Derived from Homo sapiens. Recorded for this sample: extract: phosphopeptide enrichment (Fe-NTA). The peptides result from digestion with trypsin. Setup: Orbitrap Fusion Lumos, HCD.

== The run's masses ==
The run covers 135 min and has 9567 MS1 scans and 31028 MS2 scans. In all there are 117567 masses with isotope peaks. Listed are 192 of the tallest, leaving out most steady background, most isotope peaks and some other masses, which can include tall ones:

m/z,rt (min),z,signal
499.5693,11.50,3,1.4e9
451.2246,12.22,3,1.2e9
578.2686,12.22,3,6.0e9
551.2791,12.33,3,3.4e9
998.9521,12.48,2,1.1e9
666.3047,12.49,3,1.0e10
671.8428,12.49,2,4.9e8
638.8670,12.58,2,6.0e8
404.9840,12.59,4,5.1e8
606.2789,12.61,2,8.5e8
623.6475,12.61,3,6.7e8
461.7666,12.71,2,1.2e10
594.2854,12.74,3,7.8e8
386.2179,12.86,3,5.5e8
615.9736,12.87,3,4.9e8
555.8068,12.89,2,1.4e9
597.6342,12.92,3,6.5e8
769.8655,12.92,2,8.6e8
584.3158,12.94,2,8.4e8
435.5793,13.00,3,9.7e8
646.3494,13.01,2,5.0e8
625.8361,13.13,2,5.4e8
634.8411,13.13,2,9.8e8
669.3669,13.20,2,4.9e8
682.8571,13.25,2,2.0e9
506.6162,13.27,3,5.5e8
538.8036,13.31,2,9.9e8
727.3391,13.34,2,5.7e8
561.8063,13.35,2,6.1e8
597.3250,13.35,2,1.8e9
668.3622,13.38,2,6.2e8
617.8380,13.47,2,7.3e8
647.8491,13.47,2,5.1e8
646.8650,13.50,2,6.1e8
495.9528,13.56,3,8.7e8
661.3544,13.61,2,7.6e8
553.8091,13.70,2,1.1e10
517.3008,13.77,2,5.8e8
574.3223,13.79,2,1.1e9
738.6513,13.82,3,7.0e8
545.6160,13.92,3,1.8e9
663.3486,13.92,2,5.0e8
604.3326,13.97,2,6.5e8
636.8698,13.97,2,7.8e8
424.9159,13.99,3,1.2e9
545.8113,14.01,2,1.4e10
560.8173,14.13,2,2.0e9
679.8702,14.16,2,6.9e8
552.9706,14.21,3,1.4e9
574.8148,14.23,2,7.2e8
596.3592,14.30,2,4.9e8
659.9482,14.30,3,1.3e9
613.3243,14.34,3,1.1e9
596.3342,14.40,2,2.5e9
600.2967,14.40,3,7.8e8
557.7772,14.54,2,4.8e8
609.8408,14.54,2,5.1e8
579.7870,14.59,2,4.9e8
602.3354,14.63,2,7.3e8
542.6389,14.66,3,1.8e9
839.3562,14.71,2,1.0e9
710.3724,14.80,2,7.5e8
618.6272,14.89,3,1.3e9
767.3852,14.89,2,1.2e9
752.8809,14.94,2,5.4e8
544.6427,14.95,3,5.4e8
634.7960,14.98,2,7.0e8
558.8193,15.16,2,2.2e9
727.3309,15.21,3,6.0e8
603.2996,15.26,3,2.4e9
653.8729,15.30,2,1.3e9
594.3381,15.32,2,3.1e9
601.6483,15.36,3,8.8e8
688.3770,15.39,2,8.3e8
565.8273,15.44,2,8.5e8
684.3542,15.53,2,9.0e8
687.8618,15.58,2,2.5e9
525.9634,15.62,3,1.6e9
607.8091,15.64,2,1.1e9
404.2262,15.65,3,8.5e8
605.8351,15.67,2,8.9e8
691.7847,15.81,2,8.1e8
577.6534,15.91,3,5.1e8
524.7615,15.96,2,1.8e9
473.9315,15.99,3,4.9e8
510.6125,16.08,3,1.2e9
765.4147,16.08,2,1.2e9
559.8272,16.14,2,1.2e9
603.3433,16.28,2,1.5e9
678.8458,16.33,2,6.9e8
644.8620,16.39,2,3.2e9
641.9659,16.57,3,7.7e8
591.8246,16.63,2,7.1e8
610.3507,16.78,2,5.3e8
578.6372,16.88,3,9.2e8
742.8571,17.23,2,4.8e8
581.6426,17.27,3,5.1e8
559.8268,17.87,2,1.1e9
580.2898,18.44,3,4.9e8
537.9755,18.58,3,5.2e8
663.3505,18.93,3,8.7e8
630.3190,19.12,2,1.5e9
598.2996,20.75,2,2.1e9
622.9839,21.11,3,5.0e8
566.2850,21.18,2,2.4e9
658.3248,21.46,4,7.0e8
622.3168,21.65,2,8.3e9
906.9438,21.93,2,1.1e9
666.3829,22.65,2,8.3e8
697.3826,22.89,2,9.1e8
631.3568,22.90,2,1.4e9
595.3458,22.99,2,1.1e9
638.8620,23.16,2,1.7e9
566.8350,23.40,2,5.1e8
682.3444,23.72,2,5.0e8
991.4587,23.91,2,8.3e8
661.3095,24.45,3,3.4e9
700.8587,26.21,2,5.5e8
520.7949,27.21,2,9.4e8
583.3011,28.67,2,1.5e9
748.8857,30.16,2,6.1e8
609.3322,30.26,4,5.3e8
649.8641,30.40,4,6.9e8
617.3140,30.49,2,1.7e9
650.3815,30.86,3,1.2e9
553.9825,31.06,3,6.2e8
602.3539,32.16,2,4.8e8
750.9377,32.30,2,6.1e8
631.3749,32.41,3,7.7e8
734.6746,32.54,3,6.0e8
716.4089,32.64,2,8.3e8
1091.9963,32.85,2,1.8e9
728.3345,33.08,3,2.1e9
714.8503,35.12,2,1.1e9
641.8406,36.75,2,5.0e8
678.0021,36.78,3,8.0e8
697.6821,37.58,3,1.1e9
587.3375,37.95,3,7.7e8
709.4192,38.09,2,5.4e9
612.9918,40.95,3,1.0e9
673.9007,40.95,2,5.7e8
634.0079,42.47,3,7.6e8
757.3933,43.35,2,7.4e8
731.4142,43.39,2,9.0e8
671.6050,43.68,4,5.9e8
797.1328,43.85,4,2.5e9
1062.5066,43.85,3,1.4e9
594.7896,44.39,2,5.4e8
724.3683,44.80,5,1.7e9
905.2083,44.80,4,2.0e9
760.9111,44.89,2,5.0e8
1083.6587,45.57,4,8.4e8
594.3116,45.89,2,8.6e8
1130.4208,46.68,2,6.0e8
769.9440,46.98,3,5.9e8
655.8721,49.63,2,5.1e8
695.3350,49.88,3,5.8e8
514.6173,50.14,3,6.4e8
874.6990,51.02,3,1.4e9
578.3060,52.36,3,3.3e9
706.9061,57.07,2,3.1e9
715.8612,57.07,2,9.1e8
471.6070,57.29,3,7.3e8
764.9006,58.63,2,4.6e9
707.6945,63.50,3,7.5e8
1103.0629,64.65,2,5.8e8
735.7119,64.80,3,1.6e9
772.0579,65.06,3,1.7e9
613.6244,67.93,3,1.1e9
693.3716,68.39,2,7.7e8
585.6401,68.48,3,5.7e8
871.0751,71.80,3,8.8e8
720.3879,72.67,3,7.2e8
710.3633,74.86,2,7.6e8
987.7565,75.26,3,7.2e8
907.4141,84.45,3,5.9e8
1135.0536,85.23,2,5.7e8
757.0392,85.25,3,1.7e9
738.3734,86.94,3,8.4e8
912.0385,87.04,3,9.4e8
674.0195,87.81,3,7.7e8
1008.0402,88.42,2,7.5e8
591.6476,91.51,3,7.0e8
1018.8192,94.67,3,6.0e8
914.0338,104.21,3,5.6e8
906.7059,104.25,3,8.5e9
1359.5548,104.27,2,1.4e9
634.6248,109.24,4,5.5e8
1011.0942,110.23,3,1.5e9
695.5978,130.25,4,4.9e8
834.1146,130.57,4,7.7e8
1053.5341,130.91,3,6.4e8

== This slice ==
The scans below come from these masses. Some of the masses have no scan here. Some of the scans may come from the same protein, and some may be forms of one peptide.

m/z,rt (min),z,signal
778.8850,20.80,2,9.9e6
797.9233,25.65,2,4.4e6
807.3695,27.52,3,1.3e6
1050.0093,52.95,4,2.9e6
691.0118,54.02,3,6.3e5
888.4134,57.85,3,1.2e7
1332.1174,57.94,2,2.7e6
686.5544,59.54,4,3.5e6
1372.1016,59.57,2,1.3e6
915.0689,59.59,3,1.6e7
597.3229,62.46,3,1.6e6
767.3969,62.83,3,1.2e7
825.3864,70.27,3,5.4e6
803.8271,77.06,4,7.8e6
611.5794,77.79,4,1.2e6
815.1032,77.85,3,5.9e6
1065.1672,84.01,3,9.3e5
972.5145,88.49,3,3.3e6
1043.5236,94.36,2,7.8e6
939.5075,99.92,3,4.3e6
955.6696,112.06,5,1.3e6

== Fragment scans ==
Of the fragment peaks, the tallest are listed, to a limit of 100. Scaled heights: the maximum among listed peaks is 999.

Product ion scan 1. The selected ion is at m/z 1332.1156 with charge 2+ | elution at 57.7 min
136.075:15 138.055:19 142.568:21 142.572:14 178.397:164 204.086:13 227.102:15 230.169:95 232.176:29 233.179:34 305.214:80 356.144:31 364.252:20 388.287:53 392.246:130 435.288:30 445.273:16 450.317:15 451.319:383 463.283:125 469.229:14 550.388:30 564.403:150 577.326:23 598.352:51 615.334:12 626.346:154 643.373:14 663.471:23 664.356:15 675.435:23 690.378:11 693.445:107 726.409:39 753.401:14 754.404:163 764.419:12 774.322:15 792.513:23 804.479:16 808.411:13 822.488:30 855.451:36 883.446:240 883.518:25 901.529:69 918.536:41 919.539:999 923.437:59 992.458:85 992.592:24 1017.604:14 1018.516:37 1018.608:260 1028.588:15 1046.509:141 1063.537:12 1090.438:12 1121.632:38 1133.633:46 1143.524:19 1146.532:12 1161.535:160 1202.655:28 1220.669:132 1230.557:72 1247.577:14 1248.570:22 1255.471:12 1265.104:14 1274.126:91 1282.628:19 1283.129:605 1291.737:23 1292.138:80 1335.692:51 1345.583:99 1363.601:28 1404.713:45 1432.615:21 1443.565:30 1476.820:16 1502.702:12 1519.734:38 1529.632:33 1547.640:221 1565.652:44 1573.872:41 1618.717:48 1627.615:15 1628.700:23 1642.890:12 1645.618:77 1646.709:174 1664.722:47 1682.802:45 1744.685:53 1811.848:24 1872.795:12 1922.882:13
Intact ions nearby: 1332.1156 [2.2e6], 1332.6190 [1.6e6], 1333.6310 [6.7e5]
Peak labels: 136.075 -> Imm-Y; 227.102 -> internal PE; 305.214 -> tag ion; 356.144 -> internal PEE; 364.252 -> a1; 392.246 -> b1; 435.288 -> a2; 445.273 -> b2-18; 451.319 -> y1; 463.283 -> b2; 469.229 -> internal PEEL; 564.403 -> y2; 598.352 -> a3; 626.346 -> b3; 675.435 -> y3-18; 693.445 -> y3; 726.409 -> a4; 754.404 -> b4; 804.479 -> y4-18; 822.488 -> y4; 855.451 -> a5; 883.446 -> b5; 901.529 -> y5-18; 919.539 -> y5; 1018.516 -> a6; 1018.608 -> y6; 1046.509 -> b6; 1133.633 -> y7; 1143.524 -> b7-18; 1161.535 -> b7; 1202.655 -> y8-18; 1220.669 -> y8; 1230.557 -> b8-98; 1283.129 -> parent-98^2; 1335.692 -> y9; 1345.583 -> b9-98; 1404.713 -> y10-98; 1432.615 -> b10-98; 1443.565 -> b9; 1502.702 -> y10; 1519.734 -> y11-98; 1547.640 -> b11-98; 1627.615 -> b11-18; 1645.618 -> b11; 1646.709 -> b12-98; 1682.802 -> y12-98; 1744.685 -> b12; 1811.848 -> y13-98; 1872.795 -> b14-98
What it could be:
1) [TMTpro]-SAYQEYDS[Phospho]DSDVPEELK[TMTpro]: 98%
Source protein: Syndetin (VPS50, Q96JG6)

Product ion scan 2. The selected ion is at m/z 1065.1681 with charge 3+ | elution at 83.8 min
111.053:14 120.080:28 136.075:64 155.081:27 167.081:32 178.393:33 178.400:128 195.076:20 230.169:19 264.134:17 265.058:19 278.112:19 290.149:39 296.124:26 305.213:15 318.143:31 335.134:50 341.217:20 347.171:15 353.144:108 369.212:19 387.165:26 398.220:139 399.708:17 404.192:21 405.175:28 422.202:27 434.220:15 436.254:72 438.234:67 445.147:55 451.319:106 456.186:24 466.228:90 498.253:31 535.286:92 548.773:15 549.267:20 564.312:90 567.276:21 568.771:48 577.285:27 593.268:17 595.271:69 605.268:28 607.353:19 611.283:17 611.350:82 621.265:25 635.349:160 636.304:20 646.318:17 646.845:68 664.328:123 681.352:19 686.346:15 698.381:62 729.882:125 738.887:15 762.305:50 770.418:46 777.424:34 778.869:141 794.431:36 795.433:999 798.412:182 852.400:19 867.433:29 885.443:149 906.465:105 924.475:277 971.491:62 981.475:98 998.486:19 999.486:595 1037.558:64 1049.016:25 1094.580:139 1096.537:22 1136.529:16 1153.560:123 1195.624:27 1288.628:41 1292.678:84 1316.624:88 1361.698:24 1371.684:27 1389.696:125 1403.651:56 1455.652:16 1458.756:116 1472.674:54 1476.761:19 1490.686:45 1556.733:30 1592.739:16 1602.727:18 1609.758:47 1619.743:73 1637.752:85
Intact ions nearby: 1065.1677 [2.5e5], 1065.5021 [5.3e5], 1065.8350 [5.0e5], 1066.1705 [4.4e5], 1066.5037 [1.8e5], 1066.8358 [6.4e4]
Peak labels: 120.080 -> Imm-F; 136.075 -> Imm-Y; 155.081 -> internal PG; 265.058 -> internal PS[Phospho]; 305.213 -> tag ion; 318.143 -> internal PGY; 369.212 -> internal PTGL; 398.220 -> y4^2; 405.175 -> internal PGYS; 436.254 -> b1; 451.319 -> y1; 498.253 -> internal PTGLE; 564.312 -> b2; 607.353 -> a3; 611.350 -> y2; 635.349 -> b3; 646.845 -> y9^2; 681.352 -> y3-17; 698.381 -> y3; 729.882 -> y11-98^2; 770.418 -> a4; 777.424 -> y4-18; 778.869 -> y11^2; 795.433 -> y4; 798.412 -> b4; 852.400 -> y12^2; 867.433 -> b5-18; 885.443 -> b5; 906.465 -> y5-18; 924.475 -> y5; 971.491 -> a6; 981.475 -> b6-18; 999.486 -> b6; 1037.558 -> y6; 1049.016 -> y17-98^2; 1094.580 -> y7; 1096.537 -> b7; 1136.529 -> b8-17; 1153.560 -> b8; 1195.624 -> y8; 1288.628 -> a9; 1292.678 -> y9; 1316.624 -> b9; 1361.698 -> y10-98; 1403.651 -> b10; 1458.756 -> y11-98; 1472.674 -> b11-18; 1490.686 -> b11; 1556.733 -> y11; 1609.758 -> a12; 1619.743 -> b12-18; 1637.752 -> b12
What it could be:
1) [TMTpro]-MQAYSNPGYSSFPS[Phospho]PTGLEPSC[Carbamidomethyl]K[TMTpro]: 99%
Source protein: E3 ubiquitin-protein ligase rififylin (RFFL, Q8WZ73)

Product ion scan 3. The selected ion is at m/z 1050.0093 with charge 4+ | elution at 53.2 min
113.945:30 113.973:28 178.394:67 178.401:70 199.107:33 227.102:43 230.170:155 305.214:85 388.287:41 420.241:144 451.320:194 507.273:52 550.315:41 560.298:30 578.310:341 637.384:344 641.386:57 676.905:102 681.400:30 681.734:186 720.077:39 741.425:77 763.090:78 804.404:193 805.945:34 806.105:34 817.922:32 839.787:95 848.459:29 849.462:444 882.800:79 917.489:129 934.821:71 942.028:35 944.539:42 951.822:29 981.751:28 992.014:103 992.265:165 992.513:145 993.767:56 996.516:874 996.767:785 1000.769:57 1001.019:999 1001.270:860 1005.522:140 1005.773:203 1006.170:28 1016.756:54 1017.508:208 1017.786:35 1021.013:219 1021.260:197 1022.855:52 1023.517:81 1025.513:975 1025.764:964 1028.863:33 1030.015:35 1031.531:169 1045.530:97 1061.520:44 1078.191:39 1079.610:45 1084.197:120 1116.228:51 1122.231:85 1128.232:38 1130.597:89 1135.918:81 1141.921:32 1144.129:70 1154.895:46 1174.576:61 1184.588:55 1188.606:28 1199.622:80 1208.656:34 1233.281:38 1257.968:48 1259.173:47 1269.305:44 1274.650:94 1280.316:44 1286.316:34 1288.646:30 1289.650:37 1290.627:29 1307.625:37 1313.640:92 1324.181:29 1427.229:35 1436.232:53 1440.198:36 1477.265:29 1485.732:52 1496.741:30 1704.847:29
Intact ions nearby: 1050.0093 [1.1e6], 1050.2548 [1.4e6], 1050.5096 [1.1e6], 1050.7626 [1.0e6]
Peak labels: 305.214 -> tag ion; 420.241 -> b1; 451.320 -> y1; 507.273 -> b2; 550.315 -> a3; 560.298 -> b3-18; 578.310 -> b3; 637.384 -> y3; 641.386 -> y6^2; 676.905 -> y7^2; 681.734 -> y10^3; 720.077 -> y11^3; 741.425 -> y8^2; 763.090 -> y12^3; 804.404 -> b5; 805.945 -> y9^2; 806.105 -> y13^3; 839.787 -> y14^3; 849.462 -> y5; 882.800 -> y15^3; 917.489 -> b6; 1025.513 -> parent-98^4; 1025.764 -> parent-98^4+i; 1031.531 -> b7; 1079.610 -> y11^2; 1130.597 -> b8; 1144.129 -> y12^2; 1199.622 -> b9-98; 1208.656 -> y13^2; 1259.173 -> y14^2
What it could be:
1) [TMTpro]-DSAPELNVS[Phospho]SS[Phospho]ETEEDK[TMTpro]EEAK[TMTpro]PDGEK[TMTpro]: 40%
2) [TMTpro]-DSAPELNVS[Phospho]S[Phospho]SETEEDK[TMTpro]EEAK[TMTpro]PDGEK[TMTpro]: 35%
3) [TMTpro]-DSAPELNVSS[Phospho]S[Phospho]ETEEDK[TMTpro]EEAK[TMTpro]PDGEK[TMTpro]: 15%
The fragments leave the site open.
Source protein: Ubiquitin carboxyl-terminal hydrolase 48 (USP48, Q86UV5)

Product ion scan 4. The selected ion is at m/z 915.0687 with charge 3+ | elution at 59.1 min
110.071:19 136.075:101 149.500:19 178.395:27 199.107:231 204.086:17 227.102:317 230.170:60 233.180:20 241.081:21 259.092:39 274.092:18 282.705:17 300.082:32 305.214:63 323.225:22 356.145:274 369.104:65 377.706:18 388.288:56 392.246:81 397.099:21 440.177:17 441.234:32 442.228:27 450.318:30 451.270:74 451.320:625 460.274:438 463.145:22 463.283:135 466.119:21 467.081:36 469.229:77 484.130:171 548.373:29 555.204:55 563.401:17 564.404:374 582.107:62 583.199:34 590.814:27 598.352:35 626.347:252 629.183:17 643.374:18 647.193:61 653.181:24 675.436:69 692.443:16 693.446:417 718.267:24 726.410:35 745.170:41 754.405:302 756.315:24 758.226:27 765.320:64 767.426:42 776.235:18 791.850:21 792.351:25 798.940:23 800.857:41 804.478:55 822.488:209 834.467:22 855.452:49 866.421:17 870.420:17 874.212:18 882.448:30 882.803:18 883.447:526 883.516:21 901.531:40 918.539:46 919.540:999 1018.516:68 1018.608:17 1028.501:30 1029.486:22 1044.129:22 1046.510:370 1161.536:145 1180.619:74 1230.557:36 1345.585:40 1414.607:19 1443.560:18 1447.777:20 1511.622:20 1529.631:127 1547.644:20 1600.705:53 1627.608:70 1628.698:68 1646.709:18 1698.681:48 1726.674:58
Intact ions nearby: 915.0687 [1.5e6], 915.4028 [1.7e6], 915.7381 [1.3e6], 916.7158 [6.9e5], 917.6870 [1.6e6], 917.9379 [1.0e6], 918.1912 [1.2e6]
Relative to scan 1, the neutral mass is about 79.97 Da heavier. Shared peaks include that scan's b7, b9, y1, y2, y3, y4, y5 and y6.
Peak labels: 136.075 -> Imm-Y; 199.107 -> internal PE-28; 227.102 -> internal PE; 241.081 -> internal EE-18; 259.092 -> internal EE; 282.705 -> y2^2; 305.214 -> tag ion; 356.145 -> internal PEE; 392.246 -> b1; 451.270 -> y5-18^2; 451.320 -> y1; 460.274 -> y5^2; 463.283 -> b2; 469.229 -> internal PEEL; 564.404 -> y2; 598.352 -> a3; 626.347 -> b3; 675.436 -> y3-18; 693.446 -> y3; 726.410 -> a4; 754.405 -> b4; 804.478 -> y4-18; 822.488 -> y4; 855.452 -> a5; 866.421 -> b5-17; 883.447 -> b5; 901.531 -> y5-18; 919.540 -> y5; 1018.516 -> a6; 1018.608 -> y6; 1028.501 -> b6-18; 1029.486 -> b6-17; 1046.510 -> b6; 1161.536 -> b7; 1230.557 -> b8-98; 1345.585 -> b9-98; 1443.560 -> b9; 1627.608 -> b11-98; 1726.674 -> b12-98
What it could be:
1) [TMTpro]-SAYQEYDS[Phospho]DS[Phospho]DVPEELK[TMTpro]: 99%
Source protein: Syndetin (VPS50, Q96JG6)

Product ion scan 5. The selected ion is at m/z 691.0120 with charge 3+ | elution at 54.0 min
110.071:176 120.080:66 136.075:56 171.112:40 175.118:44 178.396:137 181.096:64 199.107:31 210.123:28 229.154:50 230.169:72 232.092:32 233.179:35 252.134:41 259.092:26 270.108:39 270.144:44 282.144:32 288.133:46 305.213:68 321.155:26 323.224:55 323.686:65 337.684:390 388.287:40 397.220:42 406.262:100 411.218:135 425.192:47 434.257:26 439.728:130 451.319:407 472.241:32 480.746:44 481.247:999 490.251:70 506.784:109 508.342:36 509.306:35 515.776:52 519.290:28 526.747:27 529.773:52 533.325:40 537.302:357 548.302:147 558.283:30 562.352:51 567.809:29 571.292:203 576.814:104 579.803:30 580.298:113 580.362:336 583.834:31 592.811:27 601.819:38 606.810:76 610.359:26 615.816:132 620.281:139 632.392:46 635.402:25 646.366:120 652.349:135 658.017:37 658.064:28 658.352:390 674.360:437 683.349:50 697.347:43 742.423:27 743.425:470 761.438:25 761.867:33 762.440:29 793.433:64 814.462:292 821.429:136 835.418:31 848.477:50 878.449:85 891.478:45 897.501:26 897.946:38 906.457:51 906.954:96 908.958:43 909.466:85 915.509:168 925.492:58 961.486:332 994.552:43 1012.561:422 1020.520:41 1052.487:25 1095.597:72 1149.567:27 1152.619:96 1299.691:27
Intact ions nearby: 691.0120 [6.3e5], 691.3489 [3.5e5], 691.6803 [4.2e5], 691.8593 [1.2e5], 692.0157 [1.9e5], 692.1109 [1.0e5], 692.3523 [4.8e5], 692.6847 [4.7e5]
Peak labels: 110.071 -> Imm-H; 120.080 -> Imm-F; 136.075 -> Imm-Y; 171.112 -> internal PT-28; 181.096 -> internal PT-18; 199.107 -> internal PT; 252.134 -> internal PTA-18; 270.144 -> internal PTA; 305.213 -> tag ion; 337.684 -> b3^2; 406.262 -> b1; 411.218 -> b4^2; 439.728 -> b5^2; 451.319 -> y1; 481.247 -> b6-98^2; 506.784 -> y6^2; 509.306 -> a2; 519.290 -> b2-18; 529.773 -> b7-98^2; 537.302 -> b2; 548.302 -> y7-98^2; 562.352 -> y2-18; 576.814 -> y8-98^2; 580.298 -> b8-98^2; 580.362 -> y2; 615.816 -> b9-98^2; 620.281 -> b8-18^2; 646.366 -> a3; 658.352 -> parent-98^3; 674.360 -> b3; 697.347 -> b10-98^2; 743.425 -> y3; 761.867 -> b11-98^2; 793.433 -> a4; 814.462 -> y4; 821.429 -> b4; 878.449 -> b5; 897.501 -> y5-18; 915.509 -> y5; 961.486 -> b6-98; 994.552 -> y6-18; 1012.561 -> y6; 1095.597 -> y7-98; 1152.619 -> y8-98; 1299.691 -> y9-98
What it could be:
1) [TMTpro]-TMHFGT[Phospho]PTAYEK[TMTpro]: 99%
Source protein: Xaa-Pro aminopeptidase 1 (XPNPEP1, Q9NQW7)

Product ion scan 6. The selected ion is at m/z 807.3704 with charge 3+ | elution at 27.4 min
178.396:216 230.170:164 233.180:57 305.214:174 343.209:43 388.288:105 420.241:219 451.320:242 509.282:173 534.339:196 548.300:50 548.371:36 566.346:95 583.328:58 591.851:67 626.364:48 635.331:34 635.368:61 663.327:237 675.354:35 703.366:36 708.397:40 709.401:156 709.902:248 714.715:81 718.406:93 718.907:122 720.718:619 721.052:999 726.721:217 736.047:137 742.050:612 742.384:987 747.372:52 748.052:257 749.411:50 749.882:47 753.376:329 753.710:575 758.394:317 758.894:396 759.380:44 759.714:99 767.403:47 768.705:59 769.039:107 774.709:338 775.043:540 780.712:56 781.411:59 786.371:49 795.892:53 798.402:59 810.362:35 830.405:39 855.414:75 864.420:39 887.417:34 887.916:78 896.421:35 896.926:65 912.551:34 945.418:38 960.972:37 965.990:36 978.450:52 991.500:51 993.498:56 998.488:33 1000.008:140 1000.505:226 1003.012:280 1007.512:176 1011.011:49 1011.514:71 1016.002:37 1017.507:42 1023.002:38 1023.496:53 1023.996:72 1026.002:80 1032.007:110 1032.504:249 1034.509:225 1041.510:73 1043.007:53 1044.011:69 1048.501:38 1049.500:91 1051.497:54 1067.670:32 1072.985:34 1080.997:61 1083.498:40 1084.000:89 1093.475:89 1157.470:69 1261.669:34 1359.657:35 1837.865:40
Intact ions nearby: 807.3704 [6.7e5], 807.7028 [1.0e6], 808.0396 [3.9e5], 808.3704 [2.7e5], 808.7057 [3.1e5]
Peak labels: 305.214 -> tag ion; 420.241 -> b1; 451.320 -> y1; 534.339 -> y4-98^2; 548.300 -> b2; 566.346 -> y2; 583.328 -> y4^2; 591.851 -> y5-98^2; 635.331 -> a3; 635.368 -> y3-98; 663.327 -> b3; 675.354 -> y6-98^2; 774.709 -> parent-98^3; 775.043 -> parent-98^3+i; 810.362 -> b4; 830.405 -> y8-98^2; 887.916 -> y9-98^2; 1067.670 -> y4-98; 1157.470 -> b7-98
What it could be:
1) [TMTpro]-DQDM[Oxidation]YS[Phospho]DK[TMTpro]S[Phospho]DK[TMTpro]: 90%
Source protein: Oxysterol-binding protein-related protein 8 (OSBPL8, Q9BZF1)

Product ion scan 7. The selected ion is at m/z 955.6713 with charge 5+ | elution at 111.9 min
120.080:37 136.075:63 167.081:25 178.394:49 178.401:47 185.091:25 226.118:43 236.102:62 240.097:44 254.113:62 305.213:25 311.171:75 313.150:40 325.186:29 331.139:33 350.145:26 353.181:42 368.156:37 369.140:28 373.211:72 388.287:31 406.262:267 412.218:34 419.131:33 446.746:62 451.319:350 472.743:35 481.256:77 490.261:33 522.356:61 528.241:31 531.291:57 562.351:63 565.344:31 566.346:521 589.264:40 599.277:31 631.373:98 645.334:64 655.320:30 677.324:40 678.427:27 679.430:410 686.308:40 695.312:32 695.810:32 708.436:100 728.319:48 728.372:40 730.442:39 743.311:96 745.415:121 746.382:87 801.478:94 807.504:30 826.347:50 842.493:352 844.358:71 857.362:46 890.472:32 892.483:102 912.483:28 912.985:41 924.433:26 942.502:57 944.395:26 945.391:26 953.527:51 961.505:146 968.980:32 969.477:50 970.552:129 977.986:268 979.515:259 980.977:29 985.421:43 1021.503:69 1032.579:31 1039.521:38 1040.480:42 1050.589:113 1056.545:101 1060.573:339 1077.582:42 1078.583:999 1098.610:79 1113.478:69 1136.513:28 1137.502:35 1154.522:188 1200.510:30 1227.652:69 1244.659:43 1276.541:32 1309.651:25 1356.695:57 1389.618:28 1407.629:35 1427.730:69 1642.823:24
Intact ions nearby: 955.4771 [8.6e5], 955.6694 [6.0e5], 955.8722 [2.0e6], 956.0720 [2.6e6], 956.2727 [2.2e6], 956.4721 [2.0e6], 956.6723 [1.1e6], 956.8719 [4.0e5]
Peak labels: 120.080 -> Imm-F; 136.075 -> Imm-Y; 167.081 -> internal PS-18; 185.091 -> internal PS; 226.118 -> internal PQ; 305.213 -> tag ion; 311.171 -> internal PVN; 313.150 -> internal NTP; 325.186 -> internal PLN; 406.262 -> b1; 412.218 -> internal NTPV; 419.131 -> internal PS[Phospho]PG; 451.319 -> y1; 528.241 -> internal PAGSSQ; 566.346 -> y2; 589.264 -> internal PSSVMS; 631.373 -> b3; 679.430 -> y3; 745.415 -> b4; 842.493 -> y4; 892.483 -> b5; 953.527 -> y5-17; 961.505 -> b6-18; 968.980 -> y15-18^2; 969.477 -> y15-17^2; 970.552 -> y5; 977.986 -> y15^2; 979.515 -> b6; 1021.503 -> y16^2; 1050.589 -> a7; 1060.573 -> b7-18; 1078.583 -> b7; 1098.610 -> y6; 1227.652 -> y7; 1244.659 -> b9-98; 1356.695 -> y8; 1427.730 -> y9; 1642.823 -> y11
What it could be:
1) [TMTpro]-TPQNFSVPS[Phospho]PGPLNTPVNPSSVMSPAGSSQAEEQQYLDK[TMTpro]: 65%
2) [TMTpro]-TPQNFSVPSPGPLNT[Phospho]PVNPSSVMSPAGSSQAEEQQYLDK[TMTpro]: 20%
The fragments leave the site open.
Source protein: Mediator of RNA polymerase II transcription subunit 15 (MED15, Q96RN5)

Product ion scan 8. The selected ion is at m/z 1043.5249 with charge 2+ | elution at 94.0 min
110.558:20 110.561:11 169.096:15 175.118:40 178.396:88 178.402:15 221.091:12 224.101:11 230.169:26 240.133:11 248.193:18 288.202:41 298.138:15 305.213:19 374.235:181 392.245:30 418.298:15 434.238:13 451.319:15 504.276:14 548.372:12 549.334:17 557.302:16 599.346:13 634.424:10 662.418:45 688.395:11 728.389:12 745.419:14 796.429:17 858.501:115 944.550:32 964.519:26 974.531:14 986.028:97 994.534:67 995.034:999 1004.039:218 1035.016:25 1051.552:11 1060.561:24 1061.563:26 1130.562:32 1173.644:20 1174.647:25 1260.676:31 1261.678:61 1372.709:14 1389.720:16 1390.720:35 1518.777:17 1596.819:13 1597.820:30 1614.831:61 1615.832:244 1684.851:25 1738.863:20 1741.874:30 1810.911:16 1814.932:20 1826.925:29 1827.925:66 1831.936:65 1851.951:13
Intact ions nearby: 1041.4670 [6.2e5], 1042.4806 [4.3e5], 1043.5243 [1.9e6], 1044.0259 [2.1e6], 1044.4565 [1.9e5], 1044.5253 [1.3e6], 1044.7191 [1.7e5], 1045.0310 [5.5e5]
Peak labels: 175.118 -> y1; 288.202 -> y2; 305.213 -> tag ion; 504.276 -> y4; 599.346 -> b3-98; 688.395 -> y6; 728.389 -> b4-98; 745.419 -> y7; 858.501 -> y8; 994.534 -> parent-98^2; 1035.016 -> parent-17^2; 1060.561 -> y10; 1061.563 -> y10+i; 1130.562 -> b8-98; 1173.644 -> y11; 1174.647 -> y11+i; 1260.676 -> y12; 1389.720 -> y13; 1596.819 -> y15-18; 1614.831 -> y15
What it could be:
1) [TMTpro]-S[Phospho]PQESLSDLGAIESLR: 99%
Source protein: Syndetin (VPS50, Q96JG6)

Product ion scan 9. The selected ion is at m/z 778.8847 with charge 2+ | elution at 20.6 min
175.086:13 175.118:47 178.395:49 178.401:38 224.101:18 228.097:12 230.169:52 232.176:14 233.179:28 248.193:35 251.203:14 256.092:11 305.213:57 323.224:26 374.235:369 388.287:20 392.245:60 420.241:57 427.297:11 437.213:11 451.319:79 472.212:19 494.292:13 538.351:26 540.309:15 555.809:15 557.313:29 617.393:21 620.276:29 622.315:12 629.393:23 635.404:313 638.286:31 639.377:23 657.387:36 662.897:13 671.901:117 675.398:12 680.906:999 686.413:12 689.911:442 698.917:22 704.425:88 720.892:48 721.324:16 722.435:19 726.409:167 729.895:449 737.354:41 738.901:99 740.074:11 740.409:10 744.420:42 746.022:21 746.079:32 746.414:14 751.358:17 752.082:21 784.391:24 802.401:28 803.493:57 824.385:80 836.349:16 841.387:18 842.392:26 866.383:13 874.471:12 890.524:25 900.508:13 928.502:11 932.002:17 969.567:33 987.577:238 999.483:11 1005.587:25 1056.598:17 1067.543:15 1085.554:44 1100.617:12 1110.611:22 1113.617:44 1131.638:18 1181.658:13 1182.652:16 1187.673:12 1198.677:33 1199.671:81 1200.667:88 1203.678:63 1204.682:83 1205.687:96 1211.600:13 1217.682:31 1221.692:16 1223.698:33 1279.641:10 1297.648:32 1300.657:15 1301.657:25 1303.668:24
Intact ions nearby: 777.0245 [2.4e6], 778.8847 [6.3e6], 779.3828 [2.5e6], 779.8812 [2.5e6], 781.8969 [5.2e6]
Peak labels: 305.213 -> tag ion; 451.319 -> y1; 472.212 -> b1; 494.292 -> y7-98^2; 538.351 -> y2; 617.393 -> y3-18; 635.404 -> y3; 638.286 -> b3-18; 657.387 -> b4-98; 704.425 -> y4-98; 729.895 -> parent-98^2; 737.354 -> b4-18; 784.391 -> y4-18; 802.401 -> y4; 803.493 -> y5-98; 824.385 -> b5-98; 890.524 -> y6-98; 987.577 -> y7-98; 1067.543 -> y7-18; 1085.554 -> y7
What it could be:
1) [TMTpro]-S[Phospho]PSVS[Phospho]PSK[TMTpro]: 99%
Source protein: Syndetin (VPS50, Q96JG6)

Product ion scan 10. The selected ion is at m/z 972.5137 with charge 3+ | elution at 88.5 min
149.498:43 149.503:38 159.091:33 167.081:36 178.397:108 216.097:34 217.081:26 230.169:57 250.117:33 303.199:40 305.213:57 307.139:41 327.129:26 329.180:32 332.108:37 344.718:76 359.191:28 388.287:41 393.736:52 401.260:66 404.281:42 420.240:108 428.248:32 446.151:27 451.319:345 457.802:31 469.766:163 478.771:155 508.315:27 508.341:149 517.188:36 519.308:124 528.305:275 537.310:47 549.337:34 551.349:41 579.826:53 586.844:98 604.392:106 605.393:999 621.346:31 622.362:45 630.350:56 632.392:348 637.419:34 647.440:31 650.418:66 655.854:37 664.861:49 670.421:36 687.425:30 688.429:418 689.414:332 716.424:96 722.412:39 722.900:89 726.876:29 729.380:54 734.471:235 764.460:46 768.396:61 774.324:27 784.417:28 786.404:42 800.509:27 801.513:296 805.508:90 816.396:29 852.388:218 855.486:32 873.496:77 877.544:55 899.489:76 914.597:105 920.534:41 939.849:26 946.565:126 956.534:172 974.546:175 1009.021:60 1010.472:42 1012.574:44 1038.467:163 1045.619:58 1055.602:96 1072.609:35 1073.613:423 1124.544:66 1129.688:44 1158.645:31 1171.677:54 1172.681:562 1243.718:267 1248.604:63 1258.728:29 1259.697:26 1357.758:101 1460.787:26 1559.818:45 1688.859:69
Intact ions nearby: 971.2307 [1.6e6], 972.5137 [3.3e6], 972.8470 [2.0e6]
Peak labels: 216.097 -> internal SQ; 217.081 -> internal ES; 303.199 -> y3^2; 305.213 -> tag ion; 329.180 -> internal SQL; 332.108 -> internal SDE; 344.718 -> y4-98^2; 401.260 -> y5-98^2; 420.240 -> b1; 446.151 -> internal NSDE; 451.319 -> y1; 457.802 -> y6-98^2; 508.341 -> y2; 519.308 -> b2; 604.392 -> a3; 605.393 -> y3; 632.392 -> b3; 688.429 -> y4-98; 689.414 -> b4; 768.396 -> y4-18; 786.404 -> y4; 801.513 -> y5-98; 855.486 -> b6-18; 873.496 -> b6; 899.489 -> y5; 914.597 -> y6-98; 939.849 -> parent-98^3; 956.534 -> b7-18; 974.546 -> b7; 1012.574 -> y6; 1045.619 -> a8; 1055.602 -> b8-18; 1073.613 -> b8; 1129.688 -> y8-98; 1172.681 -> b9; 1243.718 -> b10; 1258.728 -> y9-98; 1357.758 -> b11; 1460.787 -> y11-98; 1559.818 -> b13; 1688.859 -> b14
What it could be:
1) [TMTpro]-DVLGPSTVVANSDESQLLT[Phospho]PGK[TMTpro]: 99%
Source protein: Oxysterol-binding protein-related protein 8 (OSBPL8, Q9BZF1)

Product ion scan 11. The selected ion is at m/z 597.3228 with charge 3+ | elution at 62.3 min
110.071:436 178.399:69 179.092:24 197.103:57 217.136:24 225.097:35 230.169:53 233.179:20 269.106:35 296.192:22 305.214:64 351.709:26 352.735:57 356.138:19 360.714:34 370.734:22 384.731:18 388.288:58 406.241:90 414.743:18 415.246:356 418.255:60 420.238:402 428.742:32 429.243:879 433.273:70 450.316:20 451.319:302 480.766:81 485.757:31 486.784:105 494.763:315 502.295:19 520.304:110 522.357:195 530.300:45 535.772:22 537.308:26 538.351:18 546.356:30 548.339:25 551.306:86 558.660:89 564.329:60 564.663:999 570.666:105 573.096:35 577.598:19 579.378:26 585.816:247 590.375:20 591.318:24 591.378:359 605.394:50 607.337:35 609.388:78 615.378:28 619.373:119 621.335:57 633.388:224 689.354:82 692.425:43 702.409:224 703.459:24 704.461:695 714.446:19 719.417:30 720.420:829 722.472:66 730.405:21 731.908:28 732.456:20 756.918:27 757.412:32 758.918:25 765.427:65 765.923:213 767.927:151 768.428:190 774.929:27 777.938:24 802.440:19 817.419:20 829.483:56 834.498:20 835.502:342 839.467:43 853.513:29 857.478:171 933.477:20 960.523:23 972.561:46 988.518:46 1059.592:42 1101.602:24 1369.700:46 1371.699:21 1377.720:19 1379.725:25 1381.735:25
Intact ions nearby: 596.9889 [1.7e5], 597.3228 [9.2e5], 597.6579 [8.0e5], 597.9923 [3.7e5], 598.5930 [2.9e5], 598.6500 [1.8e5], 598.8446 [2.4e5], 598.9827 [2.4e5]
Peak labels: 110.071 -> Imm-H; 197.103 -> internal SH-28; 225.097 -> internal SH; 269.106 -> internal HM; 296.192 -> y3-98^2; 305.214 -> tag ion; 352.735 -> y4-98^2; 356.138 -> internal SHM; 418.255 -> y5-98^2; 420.238 -> b5-18^2; 429.243 -> b5^2; 433.273 -> b1; 451.319 -> y1; 485.757 -> b6-18^2; 486.784 -> y6-98^2; 494.763 -> b6^2; 502.295 -> b2-18; 520.304 -> b2; 522.357 -> y2; 530.300 -> y7-98^2; 535.772 -> y6^2; 551.306 -> b7^2; 564.663 -> parent-98^3; 585.816 -> b8-98^2; 591.318 -> parent-18^3; 591.378 -> y3-98; 605.394 -> a3; 615.378 -> b3-18; 621.335 -> b9-98^2; 633.388 -> b3; 689.354 -> y3; 692.425 -> a4; 702.409 -> b4-18; 704.461 -> y4-98; 720.420 -> b4; 802.440 -> y4; 829.483 -> a5; 835.502 -> y5-98; 839.467 -> b5-18; 857.478 -> b5; 933.477 -> y5; 960.523 -> a6; 972.561 -> y6-98; 988.518 -> b6; 1059.592 -> y7-98; 1101.602 -> b7
What it could be:
1) [TMTpro]-QSLSHMLS[Phospho]AK[TMTpro]: 99%
Source protein: Coatomer subunit beta (COPB1, P53618)

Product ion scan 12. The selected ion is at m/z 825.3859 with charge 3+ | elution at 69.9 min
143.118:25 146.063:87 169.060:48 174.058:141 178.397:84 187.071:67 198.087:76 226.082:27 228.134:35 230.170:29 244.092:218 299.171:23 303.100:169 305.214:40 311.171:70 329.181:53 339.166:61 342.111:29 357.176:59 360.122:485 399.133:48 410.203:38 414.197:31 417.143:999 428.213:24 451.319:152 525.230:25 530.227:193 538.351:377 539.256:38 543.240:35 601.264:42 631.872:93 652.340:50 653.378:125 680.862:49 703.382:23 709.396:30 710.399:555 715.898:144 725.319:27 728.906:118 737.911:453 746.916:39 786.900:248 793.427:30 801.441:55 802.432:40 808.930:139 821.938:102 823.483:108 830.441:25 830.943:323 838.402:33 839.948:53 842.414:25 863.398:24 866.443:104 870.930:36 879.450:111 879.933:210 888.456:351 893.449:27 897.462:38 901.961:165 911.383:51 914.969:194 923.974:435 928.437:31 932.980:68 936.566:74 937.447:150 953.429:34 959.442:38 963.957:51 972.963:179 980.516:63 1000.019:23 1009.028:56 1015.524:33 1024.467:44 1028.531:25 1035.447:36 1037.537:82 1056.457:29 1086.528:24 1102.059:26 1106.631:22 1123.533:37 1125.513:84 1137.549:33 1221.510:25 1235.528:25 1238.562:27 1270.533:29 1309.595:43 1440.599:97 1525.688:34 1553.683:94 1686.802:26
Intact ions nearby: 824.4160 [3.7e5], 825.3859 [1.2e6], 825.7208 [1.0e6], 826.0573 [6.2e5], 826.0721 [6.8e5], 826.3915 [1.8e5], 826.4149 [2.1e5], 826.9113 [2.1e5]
Peak labels: 146.063 -> a1; 169.060 -> internal EG-18; 174.058 -> b1; 187.071 -> internal EG; 226.082 -> internal EGG-18; 228.134 -> internal GGL; 244.092 -> internal EGG; 299.171 -> internal GGLA; 303.100 -> b2; 305.214 -> tag ion; 342.111 -> b3-18; 357.176 -> internal EGGL; 360.122 -> b3; 399.133 -> b4-18; 417.143 -> b4; 451.319 -> y1; 530.227 -> b5; 538.351 -> y2; 601.264 -> b6; 631.872 -> y9-98^2; 653.378 -> y3; 680.862 -> y9^2; 710.399 -> y4; 737.911 -> y11-98^2; 786.900 -> y11^2; 802.432 -> y12-98^2; 823.483 -> y5; 830.943 -> y13-98^2; 842.414 -> y12-18^2; 870.930 -> y13-18^2; 879.933 -> y13^2; 888.456 -> y14-98^2; 911.383 -> b17^2; 923.974 -> y15-98^2; 928.437 -> y14-18^2; 936.566 -> y6; 937.447 -> y14^2; 963.957 -> y15-18^2; 972.963 -> y15^2; 980.516 -> y16-98^2; 1009.028 -> y17-98^2; 1037.537 -> y18-98^2; 1086.528 -> y18^2; 1102.059 -> y19-98^2; 1106.631 -> y8-98; 1270.533 -> b12; 1440.599 -> b14-98; 1553.683 -> b15-98
What it could be:
1) [Acetyl]-MEGGLADGEPDRTS[Phospho]LLGDSK[TMTpro]: 55%
2) [Acetyl]-MEGGLADGEPDRT[Phospho]SLLGDSK[TMTpro]: 45%
The fragments leave the site open.
Source protein: Oxysterol-binding protein-related protein 8 (OSBPL8, Q9BZF1)

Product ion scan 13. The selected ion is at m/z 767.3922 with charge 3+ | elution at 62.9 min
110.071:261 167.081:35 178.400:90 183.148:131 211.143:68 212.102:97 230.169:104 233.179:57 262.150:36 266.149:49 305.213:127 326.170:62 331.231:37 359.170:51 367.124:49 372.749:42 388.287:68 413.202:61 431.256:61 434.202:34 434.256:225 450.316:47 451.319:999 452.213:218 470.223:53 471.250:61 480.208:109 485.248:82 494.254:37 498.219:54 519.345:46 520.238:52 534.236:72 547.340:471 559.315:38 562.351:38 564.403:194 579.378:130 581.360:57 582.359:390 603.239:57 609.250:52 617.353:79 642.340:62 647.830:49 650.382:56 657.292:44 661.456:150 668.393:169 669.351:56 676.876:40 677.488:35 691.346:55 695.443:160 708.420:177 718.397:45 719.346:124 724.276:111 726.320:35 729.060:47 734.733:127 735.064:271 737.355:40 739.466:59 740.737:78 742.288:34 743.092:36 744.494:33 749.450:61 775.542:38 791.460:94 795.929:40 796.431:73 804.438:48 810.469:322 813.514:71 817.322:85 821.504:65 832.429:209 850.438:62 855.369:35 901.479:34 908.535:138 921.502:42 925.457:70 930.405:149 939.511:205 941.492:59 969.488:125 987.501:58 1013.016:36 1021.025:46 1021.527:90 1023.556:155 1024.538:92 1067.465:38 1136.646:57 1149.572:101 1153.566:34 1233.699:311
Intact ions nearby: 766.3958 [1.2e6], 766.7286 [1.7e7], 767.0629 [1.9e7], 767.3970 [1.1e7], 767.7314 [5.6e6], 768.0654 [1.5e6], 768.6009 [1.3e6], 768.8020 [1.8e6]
Peak labels: 110.071 -> Imm-H; 305.213 -> tag ion; 326.170 -> internal PLD; 413.202 -> internal PLDS; 431.256 -> b2-98; 451.319 -> y1; 485.248 -> b7-98^2; 534.236 -> b7^2; 559.315 -> b4-98; 562.351 -> y2-17; 579.378 -> y2; 617.353 -> y8^2; 647.830 -> b10-98^2; 657.292 -> b4; 676.876 -> y9-18^2; 691.346 -> b11-98^2; 708.420 -> y3; 719.346 -> b5-98; 734.733 -> parent-98^3; 735.064 -> parent-98^3+i; 817.322 -> b5; 821.504 -> y4; 832.429 -> b6-98; 908.535 -> y5; 930.405 -> b6; 969.488 -> b7-98; 1023.556 -> y6; 1067.465 -> b7; 1136.646 -> y7; 1233.699 -> y8
What it could be:
1) [TMTpro]-GS[Phospho]GAC[Carbamidomethyl]LHPLDSLEQK[TMTpro]: 99%
Source protein: EF-hand calcium-binding domain-containing protein 4B (CRACR2A, Q9BSW2)

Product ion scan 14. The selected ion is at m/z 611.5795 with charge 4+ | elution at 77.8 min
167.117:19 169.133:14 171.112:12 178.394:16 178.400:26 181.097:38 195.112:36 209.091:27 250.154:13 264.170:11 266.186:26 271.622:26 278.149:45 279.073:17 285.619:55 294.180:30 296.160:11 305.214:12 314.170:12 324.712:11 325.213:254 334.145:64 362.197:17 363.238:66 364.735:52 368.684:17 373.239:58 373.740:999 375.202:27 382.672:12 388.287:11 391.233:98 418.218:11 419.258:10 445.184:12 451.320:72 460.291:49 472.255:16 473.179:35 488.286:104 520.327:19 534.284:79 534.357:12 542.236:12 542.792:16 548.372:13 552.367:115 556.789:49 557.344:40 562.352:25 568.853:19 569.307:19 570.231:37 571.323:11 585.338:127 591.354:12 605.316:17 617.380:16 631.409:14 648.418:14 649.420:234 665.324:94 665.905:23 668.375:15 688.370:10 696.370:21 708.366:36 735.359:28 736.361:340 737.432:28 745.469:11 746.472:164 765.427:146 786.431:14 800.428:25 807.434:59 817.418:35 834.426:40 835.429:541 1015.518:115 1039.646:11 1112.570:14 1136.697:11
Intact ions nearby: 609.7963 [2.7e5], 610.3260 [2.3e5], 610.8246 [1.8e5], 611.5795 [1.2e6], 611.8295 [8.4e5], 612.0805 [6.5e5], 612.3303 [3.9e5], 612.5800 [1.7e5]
Peak labels: 167.117 -> internal PP-28; 171.112 -> internal AV; 195.112 -> internal PP; 278.149 -> internal PPT-18; 279.073 -> internal PT[Phospho]; 294.180 -> internal PPV; 296.160 -> internal PPT; 305.214 -> tag ion; 325.213 -> y3^2; 364.735 -> y4-18^2; 373.740 -> y4^2; 391.233 -> internal PPPV; 419.258 -> b1; 451.320 -> y1; 473.179 -> internal PT[Phospho]PP; 488.286 -> internal PPPPV; 520.327 -> y7^2; 534.284 -> b2; 534.357 -> y2-18; 552.367 -> y2; 568.853 -> y8^2; 570.231 -> internal PT[Phospho]PPP; 585.338 -> internal PPPPPV; 617.380 -> y9^2; 631.409 -> y3-18; 649.420 -> y3; 665.324 -> b3; 665.905 -> y10^2; 708.366 -> a4; 736.361 -> b4; 746.472 -> y4; 807.434 -> a5; 817.418 -> b5-18; 835.429 -> b5; 1015.518 -> b7-98; 1039.646 -> y7; 1112.570 -> b8-98; 1136.697 -> y8
What it could be:
1) [TMTpro]-NDMAVPT[Phospho]PPPPPVPPTK[TMTpro]: 99%
Source protein: Mediator of RNA polymerase II transcription subunit 15 (MED15, Q96RN5)

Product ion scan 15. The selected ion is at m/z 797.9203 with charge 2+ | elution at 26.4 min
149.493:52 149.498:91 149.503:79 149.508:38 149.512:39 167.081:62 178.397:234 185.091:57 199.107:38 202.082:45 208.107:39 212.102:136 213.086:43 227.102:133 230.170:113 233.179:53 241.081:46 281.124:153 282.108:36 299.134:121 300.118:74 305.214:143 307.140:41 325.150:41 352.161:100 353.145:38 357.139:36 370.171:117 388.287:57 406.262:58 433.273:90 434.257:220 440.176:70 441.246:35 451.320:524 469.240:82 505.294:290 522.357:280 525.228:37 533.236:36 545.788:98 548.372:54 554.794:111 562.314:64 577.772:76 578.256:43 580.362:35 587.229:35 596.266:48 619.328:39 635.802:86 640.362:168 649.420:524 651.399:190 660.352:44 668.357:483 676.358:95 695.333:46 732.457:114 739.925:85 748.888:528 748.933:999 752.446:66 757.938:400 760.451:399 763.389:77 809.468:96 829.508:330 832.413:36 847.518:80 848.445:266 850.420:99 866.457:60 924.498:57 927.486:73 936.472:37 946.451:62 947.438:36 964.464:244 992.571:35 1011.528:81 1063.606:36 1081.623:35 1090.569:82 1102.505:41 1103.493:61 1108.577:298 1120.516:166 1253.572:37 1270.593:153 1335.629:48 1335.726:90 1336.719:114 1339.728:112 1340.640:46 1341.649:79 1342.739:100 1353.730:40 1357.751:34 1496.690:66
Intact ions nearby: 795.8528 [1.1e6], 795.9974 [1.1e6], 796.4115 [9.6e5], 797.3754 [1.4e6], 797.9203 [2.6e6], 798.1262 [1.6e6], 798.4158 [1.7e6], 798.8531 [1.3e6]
Peak labels: 305.214 -> tag ion; 406.262 -> a1; 434.257 -> b1; 451.320 -> y1; 505.294 -> b2; 640.362 -> a3; 649.420 -> y3; 668.357 -> b3; 732.457 -> y4-98; 748.933 -> parent-98^2; 829.508 -> y5-98; 848.445 -> b5-98; 927.486 -> y5; 992.571 -> y6-98; 1063.606 -> y7-98
What it could be:
1) [TMTpro]-EAYPT[Phospho]PTK[TMTpro]: 95%
Source protein: Oxysterol-binding protein-related protein 8 (OSBPL8, Q9BZF1)

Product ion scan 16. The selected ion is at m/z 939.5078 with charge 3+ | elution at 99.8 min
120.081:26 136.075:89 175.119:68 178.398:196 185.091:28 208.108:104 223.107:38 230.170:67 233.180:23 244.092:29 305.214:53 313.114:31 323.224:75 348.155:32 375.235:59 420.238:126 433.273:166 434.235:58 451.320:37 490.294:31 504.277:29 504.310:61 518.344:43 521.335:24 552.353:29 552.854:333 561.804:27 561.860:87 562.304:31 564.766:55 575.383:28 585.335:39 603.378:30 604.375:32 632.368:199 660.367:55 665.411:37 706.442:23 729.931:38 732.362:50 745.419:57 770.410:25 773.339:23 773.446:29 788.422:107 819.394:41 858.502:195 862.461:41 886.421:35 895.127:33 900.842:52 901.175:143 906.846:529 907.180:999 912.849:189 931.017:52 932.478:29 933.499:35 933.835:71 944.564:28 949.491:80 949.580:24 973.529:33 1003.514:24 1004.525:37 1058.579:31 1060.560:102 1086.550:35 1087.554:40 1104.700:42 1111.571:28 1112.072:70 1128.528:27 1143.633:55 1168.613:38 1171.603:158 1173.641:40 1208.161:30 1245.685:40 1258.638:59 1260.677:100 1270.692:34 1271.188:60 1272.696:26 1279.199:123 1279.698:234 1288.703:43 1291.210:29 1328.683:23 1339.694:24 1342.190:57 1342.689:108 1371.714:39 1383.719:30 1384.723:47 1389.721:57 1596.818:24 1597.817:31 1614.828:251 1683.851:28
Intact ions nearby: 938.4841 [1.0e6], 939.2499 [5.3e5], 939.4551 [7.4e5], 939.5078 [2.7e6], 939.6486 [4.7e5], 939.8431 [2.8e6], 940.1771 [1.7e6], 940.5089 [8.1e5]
Compared with scan 8, this peptide measures about 730.47 Da heavier. Recurring here: scan 8's y4, y7, y8, y10, y11, y12, y13 and y15.
Peak labels: 175.119 -> y1; 305.214 -> tag ion; 375.235 -> y3; 433.273 -> b1; 490.294 -> b2; 504.277 -> y4; 518.344 -> b4^2; 552.854 -> b5-98^2; 575.383 -> a3; 603.378 -> b3; 665.411 -> b7-98^2; 729.931 -> b8-98^2; 745.419 -> y7; 770.410 -> b8-17^2; 773.446 -> b9-98^2; 858.502 -> y8; 906.846 -> parent-98^3; 907.180 -> parent-98^3+i; 931.017 -> b12-98^2; 933.499 -> parent-18^3; 933.835 -> parent-17^3; 973.529 -> y9; 1058.579 -> y17-98^2; 1060.560 -> y10; 1104.700 -> b5-98; 1143.633 -> y19-98^2; 1173.641 -> y11; 1260.677 -> y12; 1371.714 -> y13-18; 1389.721 -> y13; 1596.818 -> y15-18; 1597.817 -> y15-17; 1614.828 -> y15; 1683.851 -> y16-98
What it could be:
1) [TMTpro]-QGLK[TMTpro]S[Phospho]PQESLSDLGAIESLR: 99%
Source protein: Syndetin (VPS50, Q96JG6)

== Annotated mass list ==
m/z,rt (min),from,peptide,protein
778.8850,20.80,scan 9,[TMTpro]-S[Phospho]PSVS[Phospho]PSK[TMTpro],VPS50
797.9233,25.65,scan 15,[TMTpro]-EAYPT[Phospho]PTK[TMTpro],OSBPL8
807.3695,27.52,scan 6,[TMTpro]-DQDM[Oxidation]YS[Phospho]DK[TMTpro]S[Phospho]DK[TMTpro],OSBPL8
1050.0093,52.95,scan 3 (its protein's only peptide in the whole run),[TMTpro]-DSAPELNVS[Phospho]SS[Phospho]ETEEDK[TMTpro]EEAK[TMTpro]PDGEK[TMTpro] (site uncertain),USP48 (rests on one peptide)
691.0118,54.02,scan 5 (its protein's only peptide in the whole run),[TMTpro]-TMHFGT[Phospho]PTAYEK[TMTpro],XPNPEP1 (rests on one peptide)
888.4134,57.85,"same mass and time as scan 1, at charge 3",[TMTpro]-SAYQEYDS[Phospho]DSDVPEELK[TMTpro],VPS50
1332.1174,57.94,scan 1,[TMTpro]-SAYQEYDS[Phospho]DSDVPEELK[TMTpro],VPS50
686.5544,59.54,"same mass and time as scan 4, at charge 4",[TMTpro]-SAYQEYDS[Phospho]DS[Phospho]DVPEELK[TMTpro],VPS50
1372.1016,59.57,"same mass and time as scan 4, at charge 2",[TMTpro]-SAYQEYDS[Phospho]DS[Phospho]DVPEELK[TMTpro],VPS50
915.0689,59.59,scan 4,[TMTpro]-SAYQEYDS[Phospho]DS[Phospho]DVPEELK[TMTpro],VPS50
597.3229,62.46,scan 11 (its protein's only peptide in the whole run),[TMTpro]-QSLSHMLS[Phospho]AK[TMTpro],COPB1 (rests on one peptide)
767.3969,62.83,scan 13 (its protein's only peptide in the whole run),[TMTpro]-GS[Phospho]GAC[Carbamidomethyl]LHPLDSLEQK[TMTpro],CRACR2A (rests on one peptide)
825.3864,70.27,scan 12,[Acetyl]-MEGGLADGEPDRTS[Phospho]LLGDSK[TMTpro] (site uncertain),OSBPL8
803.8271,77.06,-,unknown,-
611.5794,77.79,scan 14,[TMTpro]-NDMAVPT[Phospho]PPPPPVPPTK[TMTpro],MED15
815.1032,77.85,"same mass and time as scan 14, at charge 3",[TMTpro]-NDMAVPT[Phospho]PPPPPVPPTK[TMTpro],MED15
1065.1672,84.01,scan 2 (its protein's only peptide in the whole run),[TMTpro]-MQAYSNPGYSSFPS[Phospho]PTGLEPSC[Carbamidomethyl]K[TMTpro],RFFL (rests on one peptide)
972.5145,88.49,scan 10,[TMTpro]-DVLGPSTVVANSDESQLLT[Phospho]PGK[TMTpro],OSBPL8
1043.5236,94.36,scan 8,[TMTpro]-S[Phospho]PQESLSDLGAIESLR,VPS50
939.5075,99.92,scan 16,[TMTpro]-QGLK[TMTpro]S[Phospho]PQESLSDLGAIESLR,VPS50
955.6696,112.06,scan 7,[TMTpro]-TPQNFSVPS[Phospho]PGPLNTPVNPSSVMSPAGSSQAEEQQYLDK[TMTpro] (site uncertain),MED15

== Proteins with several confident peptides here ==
- Scans 1, 4, 8, 9 and 16: 4 peptides of Syndetin (VPS50, Q96JG6). These scans cover residues 11-30, 494-501 and 552-568 of its 964 residues.
- Scans 6, 10, 12 and 15: 4 peptides of Oxysterol-binding protein-related protein 8 (OSBPL8, Q9BZF1). These scans cover residues 1-42, 50-57 and 323-333 of its 889 residues.
- Scans 7 and 14: 2 peptides of Mediator of RNA polymerase II transcription subunit 15 (MED15, Q96RN5). These scans cover residues 497-535 and 597-613 of its 788 residues.